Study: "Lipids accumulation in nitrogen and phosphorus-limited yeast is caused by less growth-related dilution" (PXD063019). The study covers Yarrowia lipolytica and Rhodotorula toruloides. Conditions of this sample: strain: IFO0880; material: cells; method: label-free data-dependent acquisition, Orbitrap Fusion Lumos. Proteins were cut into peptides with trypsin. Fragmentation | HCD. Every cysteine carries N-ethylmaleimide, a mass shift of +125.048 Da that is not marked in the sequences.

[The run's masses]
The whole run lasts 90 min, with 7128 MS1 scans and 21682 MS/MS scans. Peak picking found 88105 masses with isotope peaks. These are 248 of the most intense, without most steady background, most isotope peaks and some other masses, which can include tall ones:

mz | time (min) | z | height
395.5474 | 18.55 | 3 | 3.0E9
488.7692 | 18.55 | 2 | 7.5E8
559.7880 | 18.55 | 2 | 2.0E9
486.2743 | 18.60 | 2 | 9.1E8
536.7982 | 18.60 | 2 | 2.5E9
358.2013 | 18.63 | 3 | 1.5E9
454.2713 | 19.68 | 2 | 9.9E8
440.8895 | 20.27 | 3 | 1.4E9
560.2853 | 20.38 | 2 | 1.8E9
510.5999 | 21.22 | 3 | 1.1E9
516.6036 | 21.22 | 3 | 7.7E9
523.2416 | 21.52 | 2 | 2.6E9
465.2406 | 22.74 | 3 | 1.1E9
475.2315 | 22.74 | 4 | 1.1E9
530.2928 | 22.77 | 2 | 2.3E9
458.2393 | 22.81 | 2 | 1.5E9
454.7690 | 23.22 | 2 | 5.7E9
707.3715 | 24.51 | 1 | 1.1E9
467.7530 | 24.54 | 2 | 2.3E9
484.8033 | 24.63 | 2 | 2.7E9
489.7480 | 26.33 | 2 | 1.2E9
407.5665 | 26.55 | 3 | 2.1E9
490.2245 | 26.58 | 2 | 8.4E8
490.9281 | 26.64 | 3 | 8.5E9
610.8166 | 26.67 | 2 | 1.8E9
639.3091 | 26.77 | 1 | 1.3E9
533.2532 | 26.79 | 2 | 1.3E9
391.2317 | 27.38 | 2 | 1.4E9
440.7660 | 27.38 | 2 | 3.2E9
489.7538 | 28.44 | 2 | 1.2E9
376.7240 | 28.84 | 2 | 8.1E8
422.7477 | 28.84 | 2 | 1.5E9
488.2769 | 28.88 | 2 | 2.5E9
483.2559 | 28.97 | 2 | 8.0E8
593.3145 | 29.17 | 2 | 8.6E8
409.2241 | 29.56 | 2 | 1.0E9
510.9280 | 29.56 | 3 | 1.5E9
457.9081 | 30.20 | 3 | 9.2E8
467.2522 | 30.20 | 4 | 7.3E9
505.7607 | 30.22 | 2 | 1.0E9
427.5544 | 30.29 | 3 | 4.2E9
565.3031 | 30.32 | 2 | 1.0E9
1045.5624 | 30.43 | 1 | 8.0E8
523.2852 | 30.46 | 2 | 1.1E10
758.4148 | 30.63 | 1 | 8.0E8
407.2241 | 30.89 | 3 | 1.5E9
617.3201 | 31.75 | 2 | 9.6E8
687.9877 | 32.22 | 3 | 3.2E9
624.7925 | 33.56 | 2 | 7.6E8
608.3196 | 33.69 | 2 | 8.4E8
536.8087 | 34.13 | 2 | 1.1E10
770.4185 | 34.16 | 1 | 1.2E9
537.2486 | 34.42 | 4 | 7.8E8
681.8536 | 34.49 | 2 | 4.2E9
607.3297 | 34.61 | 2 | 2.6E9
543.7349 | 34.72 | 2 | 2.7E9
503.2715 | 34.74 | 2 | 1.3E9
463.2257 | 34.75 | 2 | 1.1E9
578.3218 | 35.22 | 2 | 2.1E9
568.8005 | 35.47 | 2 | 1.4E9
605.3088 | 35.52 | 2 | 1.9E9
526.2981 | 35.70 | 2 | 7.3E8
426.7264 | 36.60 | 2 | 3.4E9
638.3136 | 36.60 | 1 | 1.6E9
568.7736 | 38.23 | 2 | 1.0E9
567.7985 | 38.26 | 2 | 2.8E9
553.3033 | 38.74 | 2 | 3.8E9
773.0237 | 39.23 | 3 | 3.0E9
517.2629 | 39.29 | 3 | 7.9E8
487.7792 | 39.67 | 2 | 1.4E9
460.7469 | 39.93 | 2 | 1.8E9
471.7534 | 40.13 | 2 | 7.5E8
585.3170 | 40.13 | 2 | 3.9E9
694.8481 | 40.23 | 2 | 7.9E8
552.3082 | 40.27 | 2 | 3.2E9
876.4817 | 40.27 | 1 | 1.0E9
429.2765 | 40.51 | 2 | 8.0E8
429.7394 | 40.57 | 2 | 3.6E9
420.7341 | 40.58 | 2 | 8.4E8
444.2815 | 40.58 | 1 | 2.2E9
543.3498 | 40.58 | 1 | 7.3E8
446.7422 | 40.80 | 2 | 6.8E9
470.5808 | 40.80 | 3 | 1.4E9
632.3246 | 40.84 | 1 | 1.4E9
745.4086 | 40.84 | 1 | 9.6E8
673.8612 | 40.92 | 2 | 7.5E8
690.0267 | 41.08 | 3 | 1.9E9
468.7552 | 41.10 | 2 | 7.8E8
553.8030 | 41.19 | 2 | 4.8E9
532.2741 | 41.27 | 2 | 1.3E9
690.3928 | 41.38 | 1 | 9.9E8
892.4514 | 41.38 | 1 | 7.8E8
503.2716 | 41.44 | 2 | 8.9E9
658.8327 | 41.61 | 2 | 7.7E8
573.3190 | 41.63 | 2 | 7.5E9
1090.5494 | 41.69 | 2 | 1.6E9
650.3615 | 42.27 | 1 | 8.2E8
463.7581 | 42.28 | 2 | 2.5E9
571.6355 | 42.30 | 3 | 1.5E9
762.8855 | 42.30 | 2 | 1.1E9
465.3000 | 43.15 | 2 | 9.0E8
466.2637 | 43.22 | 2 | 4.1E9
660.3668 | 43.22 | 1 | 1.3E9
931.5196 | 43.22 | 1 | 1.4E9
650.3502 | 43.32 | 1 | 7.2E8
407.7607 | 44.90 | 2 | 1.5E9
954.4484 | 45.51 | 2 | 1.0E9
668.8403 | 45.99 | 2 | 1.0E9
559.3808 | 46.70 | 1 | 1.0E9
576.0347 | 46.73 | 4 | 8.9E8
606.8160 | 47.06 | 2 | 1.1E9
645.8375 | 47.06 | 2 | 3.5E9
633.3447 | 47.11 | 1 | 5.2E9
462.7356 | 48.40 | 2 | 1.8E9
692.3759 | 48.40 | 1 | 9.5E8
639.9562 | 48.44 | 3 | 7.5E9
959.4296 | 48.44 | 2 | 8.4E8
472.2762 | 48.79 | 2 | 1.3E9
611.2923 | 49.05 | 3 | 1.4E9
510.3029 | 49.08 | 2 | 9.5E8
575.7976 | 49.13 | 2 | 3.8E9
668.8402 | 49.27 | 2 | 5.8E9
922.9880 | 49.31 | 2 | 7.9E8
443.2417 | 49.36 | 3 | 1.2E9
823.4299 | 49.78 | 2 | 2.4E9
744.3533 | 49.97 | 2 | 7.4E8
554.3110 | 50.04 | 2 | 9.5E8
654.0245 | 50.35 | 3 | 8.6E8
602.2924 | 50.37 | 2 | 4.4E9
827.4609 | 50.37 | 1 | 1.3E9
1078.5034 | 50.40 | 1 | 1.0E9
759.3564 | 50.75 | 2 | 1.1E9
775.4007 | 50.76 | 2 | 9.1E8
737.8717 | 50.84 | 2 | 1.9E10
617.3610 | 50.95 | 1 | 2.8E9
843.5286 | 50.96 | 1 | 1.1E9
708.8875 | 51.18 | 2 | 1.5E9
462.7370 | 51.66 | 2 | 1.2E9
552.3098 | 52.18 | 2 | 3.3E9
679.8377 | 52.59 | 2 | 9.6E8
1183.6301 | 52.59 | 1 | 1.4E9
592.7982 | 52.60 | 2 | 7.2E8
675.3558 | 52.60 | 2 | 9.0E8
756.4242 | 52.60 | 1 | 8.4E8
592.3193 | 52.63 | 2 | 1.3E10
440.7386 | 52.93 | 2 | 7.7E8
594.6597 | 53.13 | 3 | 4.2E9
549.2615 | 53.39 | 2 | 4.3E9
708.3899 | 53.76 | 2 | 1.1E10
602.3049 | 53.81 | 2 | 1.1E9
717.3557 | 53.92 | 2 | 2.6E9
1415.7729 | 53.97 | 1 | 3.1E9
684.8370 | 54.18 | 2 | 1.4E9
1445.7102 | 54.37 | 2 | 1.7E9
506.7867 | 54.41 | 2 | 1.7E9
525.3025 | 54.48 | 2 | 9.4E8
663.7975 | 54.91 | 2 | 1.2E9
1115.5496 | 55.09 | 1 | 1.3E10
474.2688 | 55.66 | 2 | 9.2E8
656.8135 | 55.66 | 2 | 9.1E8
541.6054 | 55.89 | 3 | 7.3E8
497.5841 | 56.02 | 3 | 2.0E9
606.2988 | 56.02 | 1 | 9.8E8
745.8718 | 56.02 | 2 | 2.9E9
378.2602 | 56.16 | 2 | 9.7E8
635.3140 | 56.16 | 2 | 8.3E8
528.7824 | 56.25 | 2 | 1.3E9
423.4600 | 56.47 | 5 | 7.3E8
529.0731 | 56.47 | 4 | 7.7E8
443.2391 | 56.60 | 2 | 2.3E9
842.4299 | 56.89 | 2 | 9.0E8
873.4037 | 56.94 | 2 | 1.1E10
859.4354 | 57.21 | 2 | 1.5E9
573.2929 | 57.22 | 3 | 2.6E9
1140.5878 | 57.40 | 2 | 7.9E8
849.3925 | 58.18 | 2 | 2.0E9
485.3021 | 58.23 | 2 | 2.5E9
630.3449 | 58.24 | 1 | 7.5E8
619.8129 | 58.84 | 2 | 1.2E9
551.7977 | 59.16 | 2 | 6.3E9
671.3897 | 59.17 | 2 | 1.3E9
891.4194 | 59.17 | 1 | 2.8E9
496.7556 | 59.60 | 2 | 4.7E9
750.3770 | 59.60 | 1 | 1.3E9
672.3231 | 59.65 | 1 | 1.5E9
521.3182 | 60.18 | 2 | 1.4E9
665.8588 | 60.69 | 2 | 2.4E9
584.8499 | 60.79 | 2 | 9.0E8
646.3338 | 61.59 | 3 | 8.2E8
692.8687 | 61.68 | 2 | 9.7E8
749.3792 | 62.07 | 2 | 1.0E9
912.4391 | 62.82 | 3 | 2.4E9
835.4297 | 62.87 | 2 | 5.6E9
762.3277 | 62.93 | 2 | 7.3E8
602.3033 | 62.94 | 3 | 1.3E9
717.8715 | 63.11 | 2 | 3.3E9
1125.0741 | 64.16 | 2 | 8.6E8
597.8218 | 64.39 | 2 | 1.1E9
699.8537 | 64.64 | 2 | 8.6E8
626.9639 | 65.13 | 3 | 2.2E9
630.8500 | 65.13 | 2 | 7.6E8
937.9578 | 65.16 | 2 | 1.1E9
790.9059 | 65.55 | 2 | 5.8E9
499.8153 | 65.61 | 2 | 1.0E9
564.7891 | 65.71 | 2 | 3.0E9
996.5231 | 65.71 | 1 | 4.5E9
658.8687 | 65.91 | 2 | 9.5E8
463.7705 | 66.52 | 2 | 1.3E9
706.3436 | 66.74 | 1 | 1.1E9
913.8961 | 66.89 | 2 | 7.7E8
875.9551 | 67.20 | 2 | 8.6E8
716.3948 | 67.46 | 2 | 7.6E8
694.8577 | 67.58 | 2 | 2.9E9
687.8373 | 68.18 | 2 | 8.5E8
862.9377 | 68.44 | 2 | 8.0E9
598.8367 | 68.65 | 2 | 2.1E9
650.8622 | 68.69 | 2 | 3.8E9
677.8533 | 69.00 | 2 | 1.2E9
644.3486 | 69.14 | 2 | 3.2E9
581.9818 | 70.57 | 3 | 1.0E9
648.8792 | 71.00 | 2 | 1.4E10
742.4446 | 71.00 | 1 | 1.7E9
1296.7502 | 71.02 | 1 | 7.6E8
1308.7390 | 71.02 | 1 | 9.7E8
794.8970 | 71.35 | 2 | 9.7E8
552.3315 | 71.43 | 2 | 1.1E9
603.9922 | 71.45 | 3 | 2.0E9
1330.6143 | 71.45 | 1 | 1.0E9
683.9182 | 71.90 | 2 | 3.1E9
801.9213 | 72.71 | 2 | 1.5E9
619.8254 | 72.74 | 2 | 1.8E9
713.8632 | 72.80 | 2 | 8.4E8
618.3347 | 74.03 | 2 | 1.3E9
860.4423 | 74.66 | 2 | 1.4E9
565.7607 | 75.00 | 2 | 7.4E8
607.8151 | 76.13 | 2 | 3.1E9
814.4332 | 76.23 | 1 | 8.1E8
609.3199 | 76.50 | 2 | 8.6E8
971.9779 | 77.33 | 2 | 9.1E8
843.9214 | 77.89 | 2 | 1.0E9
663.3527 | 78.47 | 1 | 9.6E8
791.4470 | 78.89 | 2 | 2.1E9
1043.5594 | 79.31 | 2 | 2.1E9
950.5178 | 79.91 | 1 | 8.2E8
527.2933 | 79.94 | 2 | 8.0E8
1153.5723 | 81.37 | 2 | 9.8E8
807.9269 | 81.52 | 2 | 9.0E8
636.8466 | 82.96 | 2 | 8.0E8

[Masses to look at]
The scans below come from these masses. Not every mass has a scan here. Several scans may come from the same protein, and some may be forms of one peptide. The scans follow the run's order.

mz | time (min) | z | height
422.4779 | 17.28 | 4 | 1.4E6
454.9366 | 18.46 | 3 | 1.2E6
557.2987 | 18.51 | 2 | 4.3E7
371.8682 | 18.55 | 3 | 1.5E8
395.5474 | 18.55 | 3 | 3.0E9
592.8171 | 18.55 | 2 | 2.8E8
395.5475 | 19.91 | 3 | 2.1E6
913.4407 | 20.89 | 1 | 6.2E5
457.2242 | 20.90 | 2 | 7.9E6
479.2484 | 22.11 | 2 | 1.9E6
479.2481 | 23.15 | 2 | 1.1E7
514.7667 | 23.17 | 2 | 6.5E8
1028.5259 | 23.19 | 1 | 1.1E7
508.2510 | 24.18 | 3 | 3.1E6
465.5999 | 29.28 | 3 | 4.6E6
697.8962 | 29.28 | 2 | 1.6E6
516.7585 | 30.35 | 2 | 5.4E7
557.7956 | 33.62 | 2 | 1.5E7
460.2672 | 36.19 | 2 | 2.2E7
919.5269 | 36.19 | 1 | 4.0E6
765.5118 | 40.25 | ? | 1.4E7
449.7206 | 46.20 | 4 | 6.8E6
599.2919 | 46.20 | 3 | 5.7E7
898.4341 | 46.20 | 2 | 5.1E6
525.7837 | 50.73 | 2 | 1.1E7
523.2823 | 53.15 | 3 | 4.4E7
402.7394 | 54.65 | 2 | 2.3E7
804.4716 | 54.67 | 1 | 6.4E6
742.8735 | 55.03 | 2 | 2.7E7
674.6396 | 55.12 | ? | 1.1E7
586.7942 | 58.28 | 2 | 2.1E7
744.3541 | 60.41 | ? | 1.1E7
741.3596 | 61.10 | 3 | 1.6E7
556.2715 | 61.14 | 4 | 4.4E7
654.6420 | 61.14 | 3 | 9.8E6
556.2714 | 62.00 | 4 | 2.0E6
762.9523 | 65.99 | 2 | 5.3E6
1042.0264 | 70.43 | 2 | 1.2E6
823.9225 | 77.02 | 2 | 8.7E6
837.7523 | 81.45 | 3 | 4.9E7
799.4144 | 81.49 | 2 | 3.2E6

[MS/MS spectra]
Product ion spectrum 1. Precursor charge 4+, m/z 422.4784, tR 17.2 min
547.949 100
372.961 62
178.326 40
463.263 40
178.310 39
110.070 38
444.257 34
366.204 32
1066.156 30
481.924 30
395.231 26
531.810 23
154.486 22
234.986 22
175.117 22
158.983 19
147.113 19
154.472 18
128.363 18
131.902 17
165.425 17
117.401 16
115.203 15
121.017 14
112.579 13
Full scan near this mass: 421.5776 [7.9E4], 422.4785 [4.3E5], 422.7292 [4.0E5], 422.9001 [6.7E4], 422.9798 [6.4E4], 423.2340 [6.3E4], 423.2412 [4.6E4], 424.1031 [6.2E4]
Fragment ions: none made
Potential peptides: unassigned

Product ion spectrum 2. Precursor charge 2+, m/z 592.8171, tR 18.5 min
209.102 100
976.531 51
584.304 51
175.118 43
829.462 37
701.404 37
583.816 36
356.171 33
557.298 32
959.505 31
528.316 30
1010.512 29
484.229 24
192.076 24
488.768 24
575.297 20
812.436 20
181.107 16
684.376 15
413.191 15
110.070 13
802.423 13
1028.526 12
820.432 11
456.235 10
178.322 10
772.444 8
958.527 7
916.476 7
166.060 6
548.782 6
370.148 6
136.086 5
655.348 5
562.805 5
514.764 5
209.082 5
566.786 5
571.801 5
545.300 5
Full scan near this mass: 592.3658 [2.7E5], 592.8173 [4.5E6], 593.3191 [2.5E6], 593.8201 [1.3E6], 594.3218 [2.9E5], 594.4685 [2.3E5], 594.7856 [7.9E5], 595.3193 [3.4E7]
Fragment ions:
- y1, 175.118
- y6, 701.404
- y7, 772.444
- y8, 829.462
- y9, 976.531
- y9++, 488.768
- y10++, 557.298
- b2, 209.102
- b3, 356.171
- b4, 413.191
- b5, 484.229
- b10, 1010.512
- y6-NH3, 684.376
- y8-NH3, 812.436
- y9-H2O, 958.527
- y9-NH3, 959.505
- y10-NH3++, 548.782
- a2, 181.107
- a5, 456.235
- parent-H2O++, 583.816
- parent-NH3++, 584.304
- imm. H, 110.070
Potential peptides:
  AHFGAPSSVRR | 99%

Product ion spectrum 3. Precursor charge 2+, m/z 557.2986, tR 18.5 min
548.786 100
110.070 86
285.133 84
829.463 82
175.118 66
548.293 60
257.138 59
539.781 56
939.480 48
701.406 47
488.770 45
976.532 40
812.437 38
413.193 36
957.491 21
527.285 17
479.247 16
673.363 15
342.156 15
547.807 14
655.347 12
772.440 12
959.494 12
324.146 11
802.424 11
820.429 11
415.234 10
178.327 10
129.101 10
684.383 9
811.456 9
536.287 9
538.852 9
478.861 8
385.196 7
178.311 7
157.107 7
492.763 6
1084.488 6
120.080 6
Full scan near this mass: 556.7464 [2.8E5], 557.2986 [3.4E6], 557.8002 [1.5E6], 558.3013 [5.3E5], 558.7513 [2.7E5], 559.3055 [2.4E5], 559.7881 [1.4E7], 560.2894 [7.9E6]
Against scan 2, this peptide measures about 71.04 Da lighter. Shared peaks include that scan's y1, y6, y7, y8, y9 and y9++. Moved by the same mass: that scan's b3 to 285.133 (b2 here), b4 to 342.156 (b3 here), b5 to 413.193 (b4 here), b10 to 939.480 (b9 here).
Fragment ions:
- y1, 175.118
- y6, 701.406
- y7, 772.440
- y8, 829.463
- y8++, 415.234
- y9, 976.532
- y9++, 488.770
- b2, 285.133
- b3, 342.156
- b4, 413.193
- b9, 939.480
- y1-H2O, 157.107
- y6-NH3, 684.383
- y8-H2O, 811.456
- y8-NH3, 812.437
- b3-H2O, 324.146
- a2, 257.138
- a4, 385.196
- parent-H2O++, 548.293
- parent-NH3++, 548.786
- imm. H, 110.070
- imm. F, 120.080
Potential peptides:
  HFGAPSSVRR | 99%

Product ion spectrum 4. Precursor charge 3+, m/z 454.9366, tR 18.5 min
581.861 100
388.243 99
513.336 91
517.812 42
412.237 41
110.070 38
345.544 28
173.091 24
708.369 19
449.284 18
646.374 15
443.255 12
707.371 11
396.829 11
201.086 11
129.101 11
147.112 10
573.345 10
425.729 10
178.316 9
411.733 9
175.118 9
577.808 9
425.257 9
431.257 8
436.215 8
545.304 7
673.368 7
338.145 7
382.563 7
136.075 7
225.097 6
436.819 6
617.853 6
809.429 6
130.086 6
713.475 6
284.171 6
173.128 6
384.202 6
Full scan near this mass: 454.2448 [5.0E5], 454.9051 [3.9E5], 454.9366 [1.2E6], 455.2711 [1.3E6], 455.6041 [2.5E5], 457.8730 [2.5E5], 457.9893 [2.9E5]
Fragment ions:
- y1, 147.112
- y6, 713.475
- y9++, 513.336
- y10++, 581.861
- y10+++, 388.243
- y11++, 646.374
- y11+++, 431.257
- b2, 201.086
- b3, 338.145
- b8++, 425.729
- y1-H2O, 129.101
- y1-NH3, 130.086
- y10-NH3++, 573.345
- a2, 173.091
- imm. H, 110.070
Potential peptides:
  AEHGVRSIPIRK | 99%

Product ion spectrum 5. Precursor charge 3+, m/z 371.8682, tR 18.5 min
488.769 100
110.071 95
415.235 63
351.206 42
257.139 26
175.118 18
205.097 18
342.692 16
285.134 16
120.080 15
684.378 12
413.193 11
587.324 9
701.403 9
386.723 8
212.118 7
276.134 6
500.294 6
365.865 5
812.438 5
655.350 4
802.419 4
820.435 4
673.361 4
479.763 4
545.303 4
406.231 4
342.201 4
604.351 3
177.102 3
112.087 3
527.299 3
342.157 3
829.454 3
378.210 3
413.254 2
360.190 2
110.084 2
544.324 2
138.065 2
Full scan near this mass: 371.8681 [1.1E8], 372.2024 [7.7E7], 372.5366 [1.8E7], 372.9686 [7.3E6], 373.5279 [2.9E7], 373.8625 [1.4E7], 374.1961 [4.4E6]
The same neutral mass as scan 3, in a different charge state and at about the same time. The peaks in common include scan 3's b2, b3, b4, y1, y6, y8, y8++ and y9++.
Fragment ions:
- y1, 175.118
- y5, 604.351
- y6, 701.403
- y6++, 351.206
- y7++, 386.723
- y8, 829.454
- y8++, 415.235
- y9++, 488.769
- b2, 285.134
- b3, 342.157
- b4, 413.193
- y4-NH3, 500.294
- y5-NH3, 587.324
- y6-NH3, 684.378
- y6-H2O++, 342.201
- y6-NH3++, 342.692
- y7-NH3++, 378.210
- y8-NH3, 812.438
- y8-H2O++, 406.231
- y9-H2O++, 479.763
- a2, 257.139
- parent-H2O+++, 365.865
- int. FG-CO, 177.102
- int. FG, 205.097
- int. FGA, 276.134
- imm. H, 110.071
- imm. R-NH3, 112.087
- imm. F, 120.080
Potential peptides:
  HFGAPSSVRR | 99%

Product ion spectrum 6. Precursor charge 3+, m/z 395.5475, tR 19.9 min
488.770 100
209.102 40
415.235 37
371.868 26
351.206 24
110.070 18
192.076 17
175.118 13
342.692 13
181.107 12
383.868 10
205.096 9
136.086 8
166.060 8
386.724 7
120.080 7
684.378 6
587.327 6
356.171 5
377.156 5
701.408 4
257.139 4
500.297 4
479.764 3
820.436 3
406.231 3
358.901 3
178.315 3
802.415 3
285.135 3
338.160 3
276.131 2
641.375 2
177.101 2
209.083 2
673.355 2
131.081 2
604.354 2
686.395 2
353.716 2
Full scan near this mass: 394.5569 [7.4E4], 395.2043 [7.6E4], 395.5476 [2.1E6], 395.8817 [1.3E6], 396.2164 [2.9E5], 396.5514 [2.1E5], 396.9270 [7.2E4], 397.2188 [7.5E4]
The same neutral mass as scan 2, in a different charge state. Shared peaks include that scan's b2, b3, y1, y6 and y9++.
Fragment ions:
- y1, 175.118
- y5, 604.354
- y6, 701.408
- y6++, 351.206
- y7++, 386.724
- y8++, 415.235
- y9++, 488.770
- y10+++, 371.868
- b2, 209.102
- b3, 356.171
- y4-NH3, 500.297
- y5-NH3, 587.327
- y6-NH3, 684.378
- y6-NH3++, 342.692
- y8-H2O++, 406.231
- y9-H2O++, 479.764
- b3-H2O, 338.160
- a2, 181.107
- int. FG-CO, 177.101
- int. FG, 205.096
- int. HF-CO, 257.139
- int. HF, 285.135
- imm. H, 110.070
- imm. F, 120.080
Potential peptides:
  AHFGAPSSVRR | 99%

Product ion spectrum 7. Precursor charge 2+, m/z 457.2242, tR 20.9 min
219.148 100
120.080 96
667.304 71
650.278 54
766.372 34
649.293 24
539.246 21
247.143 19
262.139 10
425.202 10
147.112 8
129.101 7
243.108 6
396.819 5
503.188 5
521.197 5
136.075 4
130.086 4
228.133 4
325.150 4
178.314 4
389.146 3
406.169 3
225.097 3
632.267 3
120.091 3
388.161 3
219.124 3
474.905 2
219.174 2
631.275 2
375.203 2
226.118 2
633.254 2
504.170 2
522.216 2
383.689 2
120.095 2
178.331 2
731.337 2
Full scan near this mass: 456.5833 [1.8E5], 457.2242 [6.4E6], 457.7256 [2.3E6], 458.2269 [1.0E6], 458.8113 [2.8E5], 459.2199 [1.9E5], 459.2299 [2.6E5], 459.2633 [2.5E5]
Fragment ions:
- y1, 147.112
- y2, 262.139
- y3, 425.202
- y4, 539.246
- y5, 667.304
- y6, 766.372
- y6++, 383.689
- b2, 247.143
- b3, 375.203
- y1-H2O, 129.101
- y1-NH3, 130.086
- y4-NH3, 522.216
- y5-H2O, 649.293
- y5-NH3, 650.278
- y5-H2O++, 325.150
- a2, 219.148
- int. VQ, 228.133
- int. QN, 243.108
- int. QNY, 406.169
- int. QNYD, 521.197
- imm. F, 120.080
- imm. Y, 136.075
Potential peptides:
  FVQNYDK | 99%

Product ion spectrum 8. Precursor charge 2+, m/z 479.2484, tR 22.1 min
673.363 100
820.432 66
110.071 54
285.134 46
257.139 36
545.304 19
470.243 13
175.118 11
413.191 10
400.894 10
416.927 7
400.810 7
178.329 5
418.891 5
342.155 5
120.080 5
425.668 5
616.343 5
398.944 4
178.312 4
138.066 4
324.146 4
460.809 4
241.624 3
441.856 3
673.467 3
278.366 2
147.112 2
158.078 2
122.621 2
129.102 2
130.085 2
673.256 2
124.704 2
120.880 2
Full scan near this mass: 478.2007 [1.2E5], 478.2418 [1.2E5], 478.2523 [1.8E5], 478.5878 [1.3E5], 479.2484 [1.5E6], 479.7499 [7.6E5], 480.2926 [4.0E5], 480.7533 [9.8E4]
Against scan 3, this peptide measures about 156.10 Da lighter. The peaks in common include scan 3's b2, b3, b4 and y1. Shifted by that mass: that scan's y6 to 545.304 (y5 here), y7 to 616.343 (y6 here), y8 to 673.363 (y7 here), y9 to 820.432 (y8 here).
Fragment ions:
- y1, 175.118
- y5, 545.304
- y6, 616.343
- y7, 673.363
- y8, 820.432
- b2, 285.134
- b3, 342.155
- b4, 413.191
- b3-H2O, 324.146
- a2, 257.139
- parent-H2O++, 470.243
- imm. H, 110.071
- imm. F, 120.080
Potential peptides:
  HFGAPSSVR | 99%

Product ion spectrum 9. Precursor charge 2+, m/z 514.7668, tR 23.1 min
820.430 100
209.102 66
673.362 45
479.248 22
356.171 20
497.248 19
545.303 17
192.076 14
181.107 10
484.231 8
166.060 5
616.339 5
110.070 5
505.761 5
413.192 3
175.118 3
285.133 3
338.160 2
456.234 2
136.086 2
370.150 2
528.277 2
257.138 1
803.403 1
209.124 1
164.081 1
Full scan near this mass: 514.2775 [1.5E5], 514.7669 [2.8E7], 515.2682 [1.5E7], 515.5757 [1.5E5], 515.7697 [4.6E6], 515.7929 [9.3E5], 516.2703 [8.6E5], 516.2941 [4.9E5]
Relative to scan 8, this peptide measures about 71.04 Da heavier. Recurring here: scan 8's y1, y5, y6, y7 and y8. Shifted by that mass: scan 8's b2 to 356.171 (b3 here), b3 to 413.192 (b4 here), b4 to 484.231 (b5 here).
Fragment ions:
- y1, 175.118
- y5, 545.303
- y6, 616.339
- y7, 673.362
- y8, 820.430
- y9++, 479.248
- b2, 209.102
- b3, 356.171
- b4, 413.192
- b5, 484.231
- y5-NH3, 528.277
- y8-NH3, 803.403
- b3-H2O, 338.160
- a2, 181.107
- a5, 456.234
- parent-H2O++, 505.761
- int. HF-CO, 257.138
- int. HF, 285.133
- imm. H, 110.070
Potential peptides:
  AHFGAPSSVR | 99%

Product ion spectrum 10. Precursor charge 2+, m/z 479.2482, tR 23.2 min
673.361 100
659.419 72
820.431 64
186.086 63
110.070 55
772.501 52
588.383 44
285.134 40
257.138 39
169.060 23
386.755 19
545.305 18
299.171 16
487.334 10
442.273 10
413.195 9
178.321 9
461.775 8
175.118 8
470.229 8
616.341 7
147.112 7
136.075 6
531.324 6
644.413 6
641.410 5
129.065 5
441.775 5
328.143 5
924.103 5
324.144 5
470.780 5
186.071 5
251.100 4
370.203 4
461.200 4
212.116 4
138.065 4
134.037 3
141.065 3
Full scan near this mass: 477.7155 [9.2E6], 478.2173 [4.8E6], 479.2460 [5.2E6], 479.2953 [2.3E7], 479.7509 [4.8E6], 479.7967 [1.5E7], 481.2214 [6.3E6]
Same precursor as scan 8. Shared peaks include scan 8's b2, b4, y1, y5, y6, y7 and y8.
Fragment ions:
- y1, 175.118
- y5, 545.305
- y6, 616.341
- y7, 673.361
- y8, 820.431
- b2, 285.134
- b4, 413.195
- b3-H2O, 324.144
- a2, 257.138
- int. GA, 129.065
- imm. H, 110.070
Potential peptides:
  HFGAPSSVR | 99%

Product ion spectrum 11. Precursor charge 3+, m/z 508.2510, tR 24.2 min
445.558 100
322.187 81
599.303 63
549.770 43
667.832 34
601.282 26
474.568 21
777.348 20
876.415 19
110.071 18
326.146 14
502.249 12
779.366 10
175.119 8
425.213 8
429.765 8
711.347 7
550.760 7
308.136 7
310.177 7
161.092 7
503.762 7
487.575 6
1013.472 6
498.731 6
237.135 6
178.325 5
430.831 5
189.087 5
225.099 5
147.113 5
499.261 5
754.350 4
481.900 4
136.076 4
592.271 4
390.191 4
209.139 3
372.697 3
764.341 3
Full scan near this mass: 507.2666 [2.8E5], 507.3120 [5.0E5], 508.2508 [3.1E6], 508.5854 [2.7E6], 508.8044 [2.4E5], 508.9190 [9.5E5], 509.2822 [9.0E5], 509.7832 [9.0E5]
Fragment ions:
- y1, 175.119
- y2, 322.187
- y7, 779.366
- y7++, 390.191
- y9++, 549.770
- y10++, 599.303
- y11++, 667.832
- y11+++, 445.558
- y12++, 711.347
- y12+++, 474.568
- b2, 189.087
- b3, 326.146
- b4, 425.213
- b6++, 372.697
- b11++, 601.282
- b3-H2O, 308.136
- b11-H2O++, 592.271
- a2, 161.092
- parent-H2O+++, 502.249
- int. HV-CO, 209.139
- int. SH, 225.099
- int. HV, 237.135
- imm. H, 110.071
- imm. Y, 136.076
Potential peptides:
  TSHVYRPGTSDFR | 99%

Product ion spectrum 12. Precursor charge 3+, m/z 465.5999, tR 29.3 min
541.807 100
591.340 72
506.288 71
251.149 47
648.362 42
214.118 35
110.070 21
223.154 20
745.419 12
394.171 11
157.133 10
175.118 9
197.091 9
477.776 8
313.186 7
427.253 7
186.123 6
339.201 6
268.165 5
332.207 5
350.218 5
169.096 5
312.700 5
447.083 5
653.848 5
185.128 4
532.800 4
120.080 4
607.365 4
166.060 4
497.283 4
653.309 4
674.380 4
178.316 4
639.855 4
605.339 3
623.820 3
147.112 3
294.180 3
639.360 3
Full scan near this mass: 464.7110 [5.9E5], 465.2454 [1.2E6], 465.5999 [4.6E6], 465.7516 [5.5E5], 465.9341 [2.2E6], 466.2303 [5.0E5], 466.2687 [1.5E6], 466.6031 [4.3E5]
Fragment ions:
- y1, 175.118
- y5++, 312.700
- y8++, 427.253
- y9++, 477.776
- y10++, 506.288
- y11++, 541.807
- y12++, 591.340
- y13++, 648.362
- b2, 214.118
- b3, 313.186
- y5-NH3, 607.365
- y10-H2O++, 497.283
- y11-H2O++, 532.800
- y13-H2O++, 639.360
- y13-NH3++, 639.855
- b2-NH3, 197.091
- a2, 186.123
- int. PPV, 294.180
Potential peptides:
  VNVAGTAASPPVRR | 99%

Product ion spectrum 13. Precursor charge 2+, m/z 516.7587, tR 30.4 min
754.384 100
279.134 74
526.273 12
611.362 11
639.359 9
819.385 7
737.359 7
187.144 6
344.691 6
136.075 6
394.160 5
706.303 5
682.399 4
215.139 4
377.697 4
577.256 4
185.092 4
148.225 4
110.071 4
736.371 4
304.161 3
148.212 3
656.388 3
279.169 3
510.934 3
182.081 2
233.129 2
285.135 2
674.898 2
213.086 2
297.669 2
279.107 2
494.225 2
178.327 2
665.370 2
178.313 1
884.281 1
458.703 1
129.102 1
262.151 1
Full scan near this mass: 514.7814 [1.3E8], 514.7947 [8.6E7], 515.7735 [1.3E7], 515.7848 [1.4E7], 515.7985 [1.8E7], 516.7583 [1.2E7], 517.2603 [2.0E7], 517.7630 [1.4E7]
Fragment ions:
- y1, 182.081
- y2, 279.134
- y3, 394.160
- b5, 526.273
- b6, 639.359
- b7, 754.384
- b7++, 377.697
- b7-H2O, 736.371
- b7-NH3, 737.359
- a6, 611.362
- int. DP-CO, 185.092
- int. DP, 213.086
- imm. Y, 136.075
Potential peptides:
  RPASNIDPY | 98%

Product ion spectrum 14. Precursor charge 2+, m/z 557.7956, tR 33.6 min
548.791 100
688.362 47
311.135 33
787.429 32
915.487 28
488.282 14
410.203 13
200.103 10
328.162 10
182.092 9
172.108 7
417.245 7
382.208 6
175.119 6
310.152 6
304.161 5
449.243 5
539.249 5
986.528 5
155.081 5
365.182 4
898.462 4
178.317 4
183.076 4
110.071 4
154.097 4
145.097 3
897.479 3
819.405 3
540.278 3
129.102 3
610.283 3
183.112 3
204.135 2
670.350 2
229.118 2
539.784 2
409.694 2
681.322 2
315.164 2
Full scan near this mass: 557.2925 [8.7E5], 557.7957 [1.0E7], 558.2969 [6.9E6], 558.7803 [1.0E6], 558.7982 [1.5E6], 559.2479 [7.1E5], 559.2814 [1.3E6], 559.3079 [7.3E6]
Fragment ions:
- y1, 175.119
- y2, 304.161
- y3, 417.245
- y4, 488.282
- y6, 688.362
- y7, 787.429
- y8, 915.487
- y9, 986.528
- b2, 200.103
- b3, 328.162
- y6-H2O, 670.350
- y8-H2O, 897.479
- y8-NH3, 898.462
- y8-H2O++, 449.243
- b2-H2O, 182.092
- b2-NH3, 183.076
- b3-H2O, 310.152
- b3-NH3, 311.135
- b4-NH3, 410.203
- b5-NH3, 539.249
- b6-NH3, 610.283
- b7-NH3, 681.322
- a2, 172.108
- parent-H2O++, 548.791
- int. VE, 229.118
Potential peptides:
  QAQVEAALER | 99%

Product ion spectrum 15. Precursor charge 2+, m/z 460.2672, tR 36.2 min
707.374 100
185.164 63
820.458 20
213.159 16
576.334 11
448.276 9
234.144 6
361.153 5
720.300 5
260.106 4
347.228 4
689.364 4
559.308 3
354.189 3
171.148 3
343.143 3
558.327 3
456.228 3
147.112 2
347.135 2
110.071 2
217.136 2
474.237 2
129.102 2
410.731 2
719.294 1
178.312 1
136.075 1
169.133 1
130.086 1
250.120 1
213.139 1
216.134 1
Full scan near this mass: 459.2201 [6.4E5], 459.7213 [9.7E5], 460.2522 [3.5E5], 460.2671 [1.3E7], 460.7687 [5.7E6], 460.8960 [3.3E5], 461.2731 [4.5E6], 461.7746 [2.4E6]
Fragment ions:
- y1, 147.112
- y2, 234.144
- y3, 347.228
- y4, 448.276
- y5, 576.334
- y6, 707.374
- y6++, 354.189
- y7, 820.458
- y7++, 410.731
- b2, 213.159
- y1-H2O, 129.102
- y1-NH3, 130.086
- y2-H2O, 216.134
- y5-H2O, 558.327
- y5-NH3, 559.308
- y6-H2O, 689.364
- a2, 185.164
- int. MQ, 260.106
- int. MQT-H2O, 343.143
- int. MQT, 361.153
- int. IMQT, 474.237
Potential peptides:
  VIMQTLSK | 99%

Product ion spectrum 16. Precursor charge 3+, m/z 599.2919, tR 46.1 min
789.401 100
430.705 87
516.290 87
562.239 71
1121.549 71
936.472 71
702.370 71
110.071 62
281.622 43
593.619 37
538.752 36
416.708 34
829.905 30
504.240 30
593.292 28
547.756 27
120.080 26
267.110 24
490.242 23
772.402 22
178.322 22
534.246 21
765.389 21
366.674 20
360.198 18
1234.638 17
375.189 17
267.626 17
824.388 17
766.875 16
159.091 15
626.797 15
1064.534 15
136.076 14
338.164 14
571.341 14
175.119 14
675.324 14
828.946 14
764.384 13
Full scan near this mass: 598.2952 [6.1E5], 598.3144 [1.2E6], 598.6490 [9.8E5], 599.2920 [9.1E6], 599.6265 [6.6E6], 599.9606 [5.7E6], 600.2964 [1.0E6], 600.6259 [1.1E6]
Fragment ions:
- y1, 175.119
- y3, 360.198
- y5, 516.290
- y6, 702.370
- y7, 789.401
- y8, 936.472
- y9, 1064.534
- y10, 1121.549
- y11, 1234.638
- y14++, 765.389
- y15++, 829.905
- b2, 267.110
- b5, 562.239
- b5++, 281.622
- b6, 675.324
- b6++, 338.164
- b7++, 366.674
- b8++, 430.705
- b9++, 504.240
- b10++, 547.756
- b10-H2O++, 538.752
- a5, 534.246
- parent-H2O+++, 593.292
- parent-NH3+++, 593.619
- imm. H, 110.071
- imm. F, 120.080
- imm. W, 159.091
Potential peptides:
  HETGHIGQFSWGVANR | 99%

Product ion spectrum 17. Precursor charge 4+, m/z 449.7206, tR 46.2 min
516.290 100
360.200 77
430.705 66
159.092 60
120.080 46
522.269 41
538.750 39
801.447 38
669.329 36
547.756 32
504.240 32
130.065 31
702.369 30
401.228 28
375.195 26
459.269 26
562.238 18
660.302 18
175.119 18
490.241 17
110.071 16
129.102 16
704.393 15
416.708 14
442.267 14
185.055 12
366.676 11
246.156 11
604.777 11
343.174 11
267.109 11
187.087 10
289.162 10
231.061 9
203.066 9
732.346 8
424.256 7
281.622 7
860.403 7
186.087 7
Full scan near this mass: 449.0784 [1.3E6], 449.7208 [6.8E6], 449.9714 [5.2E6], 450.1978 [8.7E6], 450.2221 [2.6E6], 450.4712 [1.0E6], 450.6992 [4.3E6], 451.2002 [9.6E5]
Same neutral mass as scan 16, at another charge and at about the same time. The peaks in common include scan 16's b7++, b8++, b9++, b10++, y1, y3, y5 and y6.
Fragment ions:
- y1, 175.119
- y2, 289.162
- y3, 360.200
- y4, 459.269
- y5, 516.290
- y6, 702.369
- b2, 267.109
- b5, 562.238
- b5++, 281.622
- b7, 732.346
- b7++, 366.676
- b8, 860.403
- b8++, 430.705
- b9++, 504.240
- b10++, 547.756
- y3-NH3, 343.174
- b10-H2O++, 538.750
- b12-H2O++, 660.302
- int. GQ, 186.087
- imm. H, 110.071
- imm. F, 120.080
- imm. W, 159.092
Potential peptides:
  HETGHIGQFSWGVANR | 99%

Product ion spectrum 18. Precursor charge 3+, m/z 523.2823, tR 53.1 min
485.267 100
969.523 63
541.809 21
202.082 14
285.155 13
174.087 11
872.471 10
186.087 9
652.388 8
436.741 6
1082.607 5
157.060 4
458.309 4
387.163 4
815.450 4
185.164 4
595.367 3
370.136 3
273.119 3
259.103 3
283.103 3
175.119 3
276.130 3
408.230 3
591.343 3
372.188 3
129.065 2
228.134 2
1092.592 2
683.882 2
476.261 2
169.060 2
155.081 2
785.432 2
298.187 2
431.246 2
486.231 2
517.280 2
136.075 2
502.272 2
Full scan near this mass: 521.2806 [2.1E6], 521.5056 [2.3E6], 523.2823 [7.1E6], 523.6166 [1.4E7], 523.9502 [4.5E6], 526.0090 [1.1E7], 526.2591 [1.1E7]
Fragment ions: none made
Potential peptides: no confident match

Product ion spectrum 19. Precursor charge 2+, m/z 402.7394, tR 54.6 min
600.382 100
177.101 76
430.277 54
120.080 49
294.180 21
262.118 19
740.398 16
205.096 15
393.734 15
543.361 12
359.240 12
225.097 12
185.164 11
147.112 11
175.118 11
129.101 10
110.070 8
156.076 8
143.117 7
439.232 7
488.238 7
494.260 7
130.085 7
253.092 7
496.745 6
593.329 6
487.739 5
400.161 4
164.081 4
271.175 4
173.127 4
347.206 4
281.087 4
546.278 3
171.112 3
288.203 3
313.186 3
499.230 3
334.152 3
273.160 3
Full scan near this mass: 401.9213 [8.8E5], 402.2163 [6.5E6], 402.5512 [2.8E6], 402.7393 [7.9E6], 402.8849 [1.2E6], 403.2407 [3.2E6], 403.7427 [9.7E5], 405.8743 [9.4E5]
Fragment ions:
- y1, 175.118
- y2, 288.203
- y3, 359.240
- y4, 430.277
- y5, 543.361
- y6, 600.382
- b2, 205.096
- b3, 262.118
- y2-NH3, 271.175
- a2, 177.101
- parent-H2O++, 393.734
- int. GL-CO, 143.117
- int. GL, 171.112
- int. GLAA, 313.186
- imm. F, 120.080
Potential peptides:
  GFGLAAIR | 99%

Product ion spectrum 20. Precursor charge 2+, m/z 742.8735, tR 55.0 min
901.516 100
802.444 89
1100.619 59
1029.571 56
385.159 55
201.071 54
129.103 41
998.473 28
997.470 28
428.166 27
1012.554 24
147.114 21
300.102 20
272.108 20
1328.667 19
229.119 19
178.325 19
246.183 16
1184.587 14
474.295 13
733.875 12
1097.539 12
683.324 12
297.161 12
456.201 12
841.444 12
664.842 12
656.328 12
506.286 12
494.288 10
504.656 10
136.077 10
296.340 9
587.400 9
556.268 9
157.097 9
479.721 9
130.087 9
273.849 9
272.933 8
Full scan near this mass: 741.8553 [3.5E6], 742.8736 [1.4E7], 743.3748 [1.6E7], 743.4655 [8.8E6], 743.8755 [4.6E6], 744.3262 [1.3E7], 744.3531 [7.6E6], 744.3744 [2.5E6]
Fragment ions:
- y1, 147.114
- y2, 246.183
- y4, 474.295
- y7, 802.444
- y8, 901.516
- y9, 1029.571
- y10, 1100.619
- y11, 1328.667
- y11++, 664.842
- b2, 157.097
- b3, 385.159
- b4, 456.201
- b6, 683.324
- y1-NH3, 130.087
- y9-NH3, 1012.554
- y9-H2O++, 506.286
- y11-NH3++, 656.328
- a2, 129.103
- parent-H2O++, 733.875
- int. VE, 229.119
- int. CA-CO, 272.108
- int. CA, 300.102
- int. CAQ, 428.166
Potential peptides:
  GVCAQVNDVEVVK | 99%

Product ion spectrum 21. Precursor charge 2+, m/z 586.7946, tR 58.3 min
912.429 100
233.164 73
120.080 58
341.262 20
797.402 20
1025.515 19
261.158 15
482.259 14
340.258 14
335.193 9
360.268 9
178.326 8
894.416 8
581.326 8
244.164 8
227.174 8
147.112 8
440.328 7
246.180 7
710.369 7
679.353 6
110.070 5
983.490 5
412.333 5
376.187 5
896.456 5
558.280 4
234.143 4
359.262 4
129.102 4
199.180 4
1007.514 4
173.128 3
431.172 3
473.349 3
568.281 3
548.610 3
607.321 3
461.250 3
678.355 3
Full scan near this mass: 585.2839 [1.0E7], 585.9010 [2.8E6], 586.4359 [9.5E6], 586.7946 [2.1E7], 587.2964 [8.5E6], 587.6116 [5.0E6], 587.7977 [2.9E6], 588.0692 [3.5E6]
Fragment ions:
- y1, 147.112
- y2, 234.143
- y3, 335.193
- y4, 482.259
- y5, 581.326
- y6, 710.369
- y7, 797.402
- y8, 912.429
- y9, 1025.515
- b2, 261.158
- b3, 376.187
- y1-H2O, 129.102
- y8-H2O, 894.416
- y9-H2O, 1007.514
- a2, 233.164
- imm. F, 120.080
Potential peptides:
  FLDSEVFTSK | 99%

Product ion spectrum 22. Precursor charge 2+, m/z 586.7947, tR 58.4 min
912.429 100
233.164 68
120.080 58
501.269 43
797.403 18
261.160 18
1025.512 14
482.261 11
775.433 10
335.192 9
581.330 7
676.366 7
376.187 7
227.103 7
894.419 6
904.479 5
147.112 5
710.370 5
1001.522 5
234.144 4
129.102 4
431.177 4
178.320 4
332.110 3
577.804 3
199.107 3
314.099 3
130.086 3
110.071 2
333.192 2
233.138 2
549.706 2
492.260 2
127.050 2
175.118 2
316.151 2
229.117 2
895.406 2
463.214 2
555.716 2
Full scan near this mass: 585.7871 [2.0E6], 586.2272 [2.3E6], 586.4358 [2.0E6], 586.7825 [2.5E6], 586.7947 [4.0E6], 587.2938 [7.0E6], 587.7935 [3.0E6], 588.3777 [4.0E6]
Same precursor as scan 21 and at about the same time. Recurring here: scan 21's y2, y3, y4, y5, y6, y7, y8 and y9.
Fragment ions:
- y1, 147.112
- y2, 234.144
- y3, 335.192
- y4, 482.261
- y5, 581.330
- y6, 710.370
- y7, 797.403
- y8, 912.429
- y9, 1025.512
- b2, 261.160
- b3, 376.187
- b4, 463.214
- y1-H2O, 129.102
- y1-NH3, 130.086
- y8-H2O, 894.419
- y8-NH3, 895.406
- a2, 233.164
- int. LD, 229.117
- int. DSE-H2O, 314.099
- int. LDS, 316.151
- int. DSE, 332.110
- int. DSEV, 431.177
- imm. F, 120.080
Potential peptides:
  FLDSEVFTSK | 99%

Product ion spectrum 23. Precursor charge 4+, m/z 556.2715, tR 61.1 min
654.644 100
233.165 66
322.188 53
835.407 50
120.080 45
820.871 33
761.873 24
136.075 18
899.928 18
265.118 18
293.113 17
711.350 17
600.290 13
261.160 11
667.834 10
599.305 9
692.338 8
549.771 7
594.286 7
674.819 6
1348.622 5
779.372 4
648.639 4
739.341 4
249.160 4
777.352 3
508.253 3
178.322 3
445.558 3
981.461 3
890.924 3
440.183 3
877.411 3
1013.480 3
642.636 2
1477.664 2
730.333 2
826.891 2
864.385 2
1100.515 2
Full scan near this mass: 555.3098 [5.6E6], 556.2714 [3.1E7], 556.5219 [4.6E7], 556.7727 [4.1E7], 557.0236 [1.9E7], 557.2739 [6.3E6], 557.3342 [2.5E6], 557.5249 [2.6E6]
Relative to scan 11, the neutral mass is about 699.33 Da heavier. Shared peaks include that scan's y2, y7, y9++, y10++, y11++, y11+++ and y12++.
Fragment ions:
- y2, 322.188
- y7, 779.372
- y9++, 549.771
- y10++, 599.305
- y11++, 667.834
- y11+++, 445.558
- y12++, 711.350
- y13++, 761.873
- y13+++, 508.253
- y14++, 835.407
- y15++, 899.928
- y15+++, 600.290
- y16++, 981.461
- y16+++, 654.644
- y17+++, 692.338
- b2, 261.160
- y14-NH3++, 826.891
- y15-H2O++, 890.924
- a2, 233.165
- int. YE-CO, 265.118
- int. YE, 293.113
- int. YEF, 440.183
- imm. F, 120.080
- imm. Y, 136.075
Potential peptides:
  FIYEFTSHVYRPGTSDFR | 99%

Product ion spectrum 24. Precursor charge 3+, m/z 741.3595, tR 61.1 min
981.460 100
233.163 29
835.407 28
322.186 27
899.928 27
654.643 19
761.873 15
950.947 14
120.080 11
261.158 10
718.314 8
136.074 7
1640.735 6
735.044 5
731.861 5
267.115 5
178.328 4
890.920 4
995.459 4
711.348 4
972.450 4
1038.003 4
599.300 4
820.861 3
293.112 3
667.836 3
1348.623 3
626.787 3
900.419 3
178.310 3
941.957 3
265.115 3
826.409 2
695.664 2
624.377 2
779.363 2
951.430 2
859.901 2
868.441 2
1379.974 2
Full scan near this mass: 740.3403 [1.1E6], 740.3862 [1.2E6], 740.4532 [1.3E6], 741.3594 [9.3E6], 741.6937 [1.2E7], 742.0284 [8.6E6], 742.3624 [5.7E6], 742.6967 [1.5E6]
The same neutral mass as scan 23, in a different charge state and at about the same time. The peaks in common include scan 23's y10++, y11++, y12++, y13++, y14++, y15++, y16++ and y16+++.
Fragment ions:
- y2, 322.186
- y7, 779.363
- y10++, 599.300
- y11++, 667.836
- y12++, 711.348
- y13++, 761.873
- y14++, 835.407
- y15++, 899.928
- y16++, 981.460
- y16+++, 654.643
- y17++, 1038.003
- b2, 261.158
- b16++, 950.947
- y14-H2O++, 826.409
- y15-H2O++, 890.920
- y16-H2O++, 972.450
- a2, 233.163
- int. YE, 293.112
- imm. F, 120.080
- imm. Y, 136.074
Potential peptides:
  FIYEFTSHVYRPGTSDFR | 99%

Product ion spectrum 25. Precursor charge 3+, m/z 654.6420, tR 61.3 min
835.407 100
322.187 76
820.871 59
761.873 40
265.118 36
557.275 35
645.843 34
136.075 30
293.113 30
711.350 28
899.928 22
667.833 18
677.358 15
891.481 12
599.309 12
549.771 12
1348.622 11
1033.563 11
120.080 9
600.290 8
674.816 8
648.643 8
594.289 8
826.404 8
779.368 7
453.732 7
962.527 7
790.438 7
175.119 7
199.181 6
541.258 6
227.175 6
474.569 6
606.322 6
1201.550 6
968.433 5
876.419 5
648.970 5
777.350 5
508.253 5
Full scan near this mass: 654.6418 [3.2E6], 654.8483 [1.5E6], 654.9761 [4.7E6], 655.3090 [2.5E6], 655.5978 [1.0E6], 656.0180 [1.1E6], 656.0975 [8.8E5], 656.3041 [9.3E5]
Relative to scan 24, this peptide measures about 260.15 Da lighter. Recurring here: that scan's y2, y7, y10++, y11++, y12++, y13++, y14++ and y15++. Moved by the same mass, divided by the ion's charge: that scan's b16++ to 820.871 (b14++ here).
Fragment ions:
- y1, 175.119
- y2, 322.187
- y7, 779.368
- y9++, 549.771
- y10++, 599.309
- y11++, 667.833
- y12++, 711.350
- y13++, 761.873
- y13+++, 508.253
- y14++, 835.407
- y14+++, 557.275
- y15++, 899.928
- y15+++, 600.290
- b2, 293.113
- b14++, 820.871
- y9-NH3++, 541.258
- y14-H2O++, 826.404
- a2, 265.118
- parent-H2O+++, 648.643
- parent-NH3+++, 648.970
- imm. F, 120.080
- imm. Y, 136.075
Potential peptides:
  YEFTSHVYRPGTSDFR | 99%

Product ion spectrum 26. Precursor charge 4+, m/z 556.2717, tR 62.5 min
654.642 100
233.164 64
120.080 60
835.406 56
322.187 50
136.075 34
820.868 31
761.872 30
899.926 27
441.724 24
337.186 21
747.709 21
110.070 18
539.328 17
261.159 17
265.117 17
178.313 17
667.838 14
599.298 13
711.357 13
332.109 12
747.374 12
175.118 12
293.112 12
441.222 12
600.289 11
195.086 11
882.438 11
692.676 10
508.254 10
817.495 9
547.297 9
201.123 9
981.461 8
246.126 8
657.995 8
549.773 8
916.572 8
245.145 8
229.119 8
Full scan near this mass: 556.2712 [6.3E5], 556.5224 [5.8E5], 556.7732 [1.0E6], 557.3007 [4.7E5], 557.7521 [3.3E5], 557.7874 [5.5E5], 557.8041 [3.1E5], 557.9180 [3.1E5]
Same precursor as scan 23. Shared peaks include scan 23's y12++, y13++, y13+++, y14++, y15++, y15+++, y16++ and y16+++.
Fragment ions:
- y1, 175.118
- y2, 322.187
- y9++, 549.773
- y10++, 599.298
- y11++, 667.838
- y12++, 711.357
- y13++, 761.872
- y13+++, 508.254
- y14++, 835.406
- y15++, 899.926
- y15+++, 600.289
- y16++, 981.461
- y16+++, 654.642
- b2, 261.159
- a2, 233.164
- int. YE-CO, 265.117
- int. YE, 293.112
- imm. H, 110.070
- imm. F, 120.080
- imm. Y, 136.075
Potential peptides:
  FIYEFTSHVYRPGTSDFR | 99%

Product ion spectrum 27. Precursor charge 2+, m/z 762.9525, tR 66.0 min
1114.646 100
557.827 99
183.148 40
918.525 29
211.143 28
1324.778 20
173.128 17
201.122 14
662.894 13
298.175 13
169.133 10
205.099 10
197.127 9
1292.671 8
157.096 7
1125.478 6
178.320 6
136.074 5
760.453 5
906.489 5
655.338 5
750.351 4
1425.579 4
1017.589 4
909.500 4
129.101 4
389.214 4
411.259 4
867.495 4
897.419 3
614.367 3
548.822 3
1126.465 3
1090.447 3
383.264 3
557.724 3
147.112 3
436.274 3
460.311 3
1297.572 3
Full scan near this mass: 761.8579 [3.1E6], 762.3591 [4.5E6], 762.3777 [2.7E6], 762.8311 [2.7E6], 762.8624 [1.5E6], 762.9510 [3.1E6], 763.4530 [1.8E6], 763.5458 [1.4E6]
Fragment ions:
- y1, 147.112
- y4, 460.311
- y7, 760.453
- y9, 918.525
- y10, 1017.589
- y11, 1114.646
- y11++, 557.827
- y12++, 614.367
- y13, 1324.778
- y13++, 662.894
- b2, 201.122
- b3, 298.175
- b4, 411.259
- y1-H2O, 129.101
- y11-H2O++, 548.822
- a2, 173.128
- a4, 383.264
- int. VP-CO, 169.133
- int. PI-CO, 183.148
- int. VP, 197.127
- int. PI, 211.143
Potential peptides:
  TVPIPVSASNVVITK | 99%

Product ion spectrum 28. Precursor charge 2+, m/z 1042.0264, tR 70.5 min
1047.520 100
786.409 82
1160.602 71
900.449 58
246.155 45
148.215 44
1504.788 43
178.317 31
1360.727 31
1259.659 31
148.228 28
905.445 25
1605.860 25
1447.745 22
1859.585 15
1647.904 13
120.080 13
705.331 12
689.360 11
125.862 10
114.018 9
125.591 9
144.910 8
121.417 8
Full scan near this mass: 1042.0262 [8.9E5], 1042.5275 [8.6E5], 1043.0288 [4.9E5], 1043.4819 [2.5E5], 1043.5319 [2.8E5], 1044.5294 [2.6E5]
Fragment ions:
- y2, 246.155
- y7, 689.360
- y8, 786.409
- y9, 900.449
- y10, 1047.520
- y11, 1160.602
- y12, 1259.659
- y13, 1360.727
- y14, 1447.745
- y15, 1504.788
- b8-H2O, 705.331
- b10-H2O, 905.445
- imm. F, 120.080
Potential peptides:
  TAFGTTGSTVIFNPGTAVDAR | 99%

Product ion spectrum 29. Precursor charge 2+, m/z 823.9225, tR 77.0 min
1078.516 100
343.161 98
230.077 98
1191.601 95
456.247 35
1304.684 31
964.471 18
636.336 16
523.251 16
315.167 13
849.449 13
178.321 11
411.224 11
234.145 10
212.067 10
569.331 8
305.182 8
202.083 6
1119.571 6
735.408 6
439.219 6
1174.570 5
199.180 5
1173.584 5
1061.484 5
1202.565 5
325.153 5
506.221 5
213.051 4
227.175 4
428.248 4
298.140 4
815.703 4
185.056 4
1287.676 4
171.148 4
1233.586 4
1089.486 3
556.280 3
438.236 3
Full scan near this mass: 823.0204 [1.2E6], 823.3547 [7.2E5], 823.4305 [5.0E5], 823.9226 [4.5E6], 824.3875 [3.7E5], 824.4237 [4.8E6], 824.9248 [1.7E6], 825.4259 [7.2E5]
Fragment ions:
- y2, 234.145
- y3, 305.182
- y4, 523.251
- y5, 636.336
- y6, 735.408
- y7, 849.449
- y8, 964.471
- y9, 1078.516
- y10, 1191.601
- y11, 1304.684
- b2, 230.077
- b3, 343.161
- b4, 456.247
- b5, 569.331
- y4-NH3, 506.221
- y9-NH3, 1061.484
- y10-H2O, 1173.584
- y10-NH3, 1174.570
- b2-H2O, 212.067
- b2-NH3, 213.051
- b3-H2O, 325.153
- b4-H2O, 438.236
- b4-NH3, 439.219
- a2, 202.083
- a3, 315.167
- a4, 428.248
- int. LL-CO, 199.180
- int. LL, 227.175
Potential peptides:
  DNLLINDNVLW(diox)ASK | 90%

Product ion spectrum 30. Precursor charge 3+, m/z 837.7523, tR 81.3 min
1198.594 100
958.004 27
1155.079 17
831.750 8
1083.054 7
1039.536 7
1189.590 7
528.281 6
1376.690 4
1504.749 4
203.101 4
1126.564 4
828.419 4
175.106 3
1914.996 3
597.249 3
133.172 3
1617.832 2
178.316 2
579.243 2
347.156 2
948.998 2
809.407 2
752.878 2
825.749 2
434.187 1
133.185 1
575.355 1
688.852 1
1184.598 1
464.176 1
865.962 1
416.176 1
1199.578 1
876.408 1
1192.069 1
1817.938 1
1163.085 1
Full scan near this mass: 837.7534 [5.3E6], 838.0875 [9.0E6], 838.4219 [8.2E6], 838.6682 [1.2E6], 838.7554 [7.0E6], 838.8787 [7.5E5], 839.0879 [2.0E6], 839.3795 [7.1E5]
Fragment ions: none made
Potential peptides: no confident match

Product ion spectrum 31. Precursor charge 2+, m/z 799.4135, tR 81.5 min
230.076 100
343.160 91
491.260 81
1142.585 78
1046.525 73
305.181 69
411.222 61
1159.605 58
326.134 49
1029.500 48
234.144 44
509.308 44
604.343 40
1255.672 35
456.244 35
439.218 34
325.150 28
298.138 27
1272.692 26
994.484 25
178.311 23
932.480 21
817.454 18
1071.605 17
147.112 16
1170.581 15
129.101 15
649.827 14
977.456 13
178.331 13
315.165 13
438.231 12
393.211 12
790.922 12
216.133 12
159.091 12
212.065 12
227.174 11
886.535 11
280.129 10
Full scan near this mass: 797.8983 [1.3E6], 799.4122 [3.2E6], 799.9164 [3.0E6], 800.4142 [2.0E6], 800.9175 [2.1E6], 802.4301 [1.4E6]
Against scan 29, the neutral mass is about 49.02 Da lighter. Shared peaks include that scan's b2, b3, b4, y2 and y3. Moved by the same mass: scan 29's y9 to 1029.500, y10 to 1142.585, y11 to 1255.672.
Fragment ions:
- y1, 147.112
- y2, 234.144
- y3, 305.181
- y4, 491.260
- y5, 604.343
- y7, 817.454
- y8, 932.480
- y9, 1029.500
- y10, 1142.585
- y11, 1255.672
- b2, 230.076
- b3, 343.160
- b4, 456.244
- b9, 994.484
- y1-H2O, 129.101
- y2-H2O, 216.133
- b2-H2O, 212.065
- b3-H2O, 325.150
- b3-NH3, 326.134
- b4-H2O, 438.231
- b4-NH3, 439.218
- b9-NH3, 977.456
- a3, 315.165
- int. LL, 227.174
- imm. W, 159.091
Potential peptides:
  DNLLIN(-nh3)DNVLWASK | 65%

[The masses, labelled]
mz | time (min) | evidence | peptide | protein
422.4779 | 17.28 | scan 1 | unlabelled | -
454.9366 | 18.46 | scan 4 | AEHGVRSIPIRK | FGENESH: predicted gene_6.423 protein (A0A0K3CGG8)
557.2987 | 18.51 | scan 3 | HFGAPSSVRR | FGENESH: predicted gene_6.423 protein (A0A0K3CGG8)
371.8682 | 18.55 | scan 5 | HFGAPSSVRR | FGENESH: predicted gene_6.423 protein (A0A0K3CGG8)
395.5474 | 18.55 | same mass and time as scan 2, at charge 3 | AHFGAPSSVRR | FGENESH: predicted gene_6.423 protein (A0A0K3CGG8)
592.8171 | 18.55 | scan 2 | AHFGAPSSVRR | FGENESH: predicted gene_6.423 protein (A0A0K3CGG8)
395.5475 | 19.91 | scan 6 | AHFGAPSSVRR | FGENESH: predicted gene_6.423 protein (A0A0K3CGG8)
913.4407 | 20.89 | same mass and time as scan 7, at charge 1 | FVQNYDK | GDP-L-fucose synthase (A0A0K3CQT2)
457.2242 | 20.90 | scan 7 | FVQNYDK | GDP-L-fucose synthase (A0A0K3CQT2)
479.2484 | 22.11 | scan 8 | HFGAPSSVR | FGENESH: predicted gene_6.423 protein (A0A0K3CGG8)
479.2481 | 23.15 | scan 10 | HFGAPSSVR | FGENESH: predicted gene_6.423 protein (A0A0K3CGG8)
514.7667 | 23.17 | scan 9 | AHFGAPSSVR | FGENESH: predicted gene_6.423 protein (A0A0K3CGG8)
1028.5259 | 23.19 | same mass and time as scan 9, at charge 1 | AHFGAPSSVR | FGENESH: predicted gene_6.423 protein (A0A0K3CGG8)
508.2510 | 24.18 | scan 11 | TSHVYRPGTSDFR | Pyridoxal phosphate-dependent transferase (A0A0K3CFD0)
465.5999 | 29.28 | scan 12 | VNVAGTAASPPVRR | dual-specificity kinase (A0A0K3C8J3)
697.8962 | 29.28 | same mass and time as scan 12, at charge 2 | VNVAGTAASPPVRR | dual-specificity kinase (A0A0K3C8J3)
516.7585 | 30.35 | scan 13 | RPASNIDPY | a variant or close relative of Glutamine synthetase (A0A061BC96)
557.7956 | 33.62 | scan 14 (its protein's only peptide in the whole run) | QAQVEAALER | Uncharacterized protein (A0A511KN79) (rests on one peptide)
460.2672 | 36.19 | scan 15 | VIMQTLSK | histidinol-phosphate transaminase (A0A0K3CB42)
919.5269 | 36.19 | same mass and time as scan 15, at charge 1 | VIMQTLSK | histidinol-phosphate transaminase (A0A0K3CB42)
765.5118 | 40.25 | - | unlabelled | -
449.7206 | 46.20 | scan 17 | HETGHIGQFSWGVANR | Glutamine synthetase (A0A061BC96)
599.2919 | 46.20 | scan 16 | HETGHIGQFSWGVANR | Glutamine synthetase (A0A061BC96)
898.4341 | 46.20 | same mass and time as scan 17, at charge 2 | HETGHIGQFSWGVANR | Glutamine synthetase (A0A061BC96)
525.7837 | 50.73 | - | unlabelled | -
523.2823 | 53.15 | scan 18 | unlabelled | -
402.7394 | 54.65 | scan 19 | GFGLAAIR | histidinol-phosphate transaminase (A0A0K3CB42)
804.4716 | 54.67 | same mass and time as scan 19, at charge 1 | GFGLAAIR | histidinol-phosphate transaminase (A0A0K3CB42)
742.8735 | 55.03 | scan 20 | GVCAQVNDVEVVK | histidinol-phosphate transaminase (A0A0K3CB42)
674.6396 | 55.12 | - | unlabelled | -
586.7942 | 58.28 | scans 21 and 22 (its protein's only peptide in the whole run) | FLDSEVFTSK | PX domain-containing protein (A0A2T0AJP6) (rests on one peptide)
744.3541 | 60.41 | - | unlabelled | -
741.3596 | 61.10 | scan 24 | FIYEFTSHVYRPGTSDFR | Pyridoxal phosphate-dependent transferase (A0A0K3CFD0)
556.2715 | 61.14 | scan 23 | FIYEFTSHVYRPGTSDFR | Pyridoxal phosphate-dependent transferase (A0A0K3CFD0)
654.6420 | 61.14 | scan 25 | YEFTSHVYRPGTSDFR | Pyridoxal phosphate-dependent transferase (A0A0K3CFD0)
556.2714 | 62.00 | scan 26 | FIYEFTSHVYRPGTSDFR | Pyridoxal phosphate-dependent transferase (A0A0K3CFD0)
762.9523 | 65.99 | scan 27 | TVPIPVSASNVVITK | FGENESH: predicted gene_6.423 protein (A0A0K3CGG8)
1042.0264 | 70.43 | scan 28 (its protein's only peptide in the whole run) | TAFGTTGSTVIFNPGTAVDAR | FGENESH: predicted gene_12.300 protein (A0A0K3CKW6) (rests on one peptide)
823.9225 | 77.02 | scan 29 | DNLLINDNVLW(diox)ASK | GDP-L-fucose synthase (A0A0K3CQT2)
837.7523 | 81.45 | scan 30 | unlabelled | -
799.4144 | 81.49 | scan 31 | DNLLIN(-nh3)DNVLWASK (uncertain) | GDP-L-fucose synthase (A0A0K3CQT2), if the peptide is right

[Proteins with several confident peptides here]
- Scans 2, 3, 4, 5, 6, 8, 9, 10 and 27: 6 peptides of FGENESH: predicted gene_6.423 protein (FGENESH: predicted gene_6.423, A0A0K3CGG8). These scans cover residues 14-24, 37-48 and 90-104 of its 765 residues.
- Scans 7 and 29: 2 peptides of GDP-L-fucose synthase (FGENESH: predicted gene_10.264, A0A0K3CQT2). These scans cover residues 94-107 and 317-323 of its 333 residues. Scan 31 may belong here too.
- Scans 11, 23, 24, 25 and 26: 3 peptides of Pyridoxal phosphate-dependent transferase (FGENESH: predicted gene_8.130, A0A0K3CFD0). These scans cover residues 174-191 of its 602 residues.
- Scans 13, 16 and 17: 2 peptides of Glutamine synthetase (RHTO0S_13e04434g, A0A061BC96) or of its close relatives.
- Scans 15, 19 and 20: 3 peptides of histidinol-phosphate transaminase (FGENESH: predicted gene_3.420, A0A0K3CB42). These scans cover residues 137-149 and 243-258 of its 403 residues.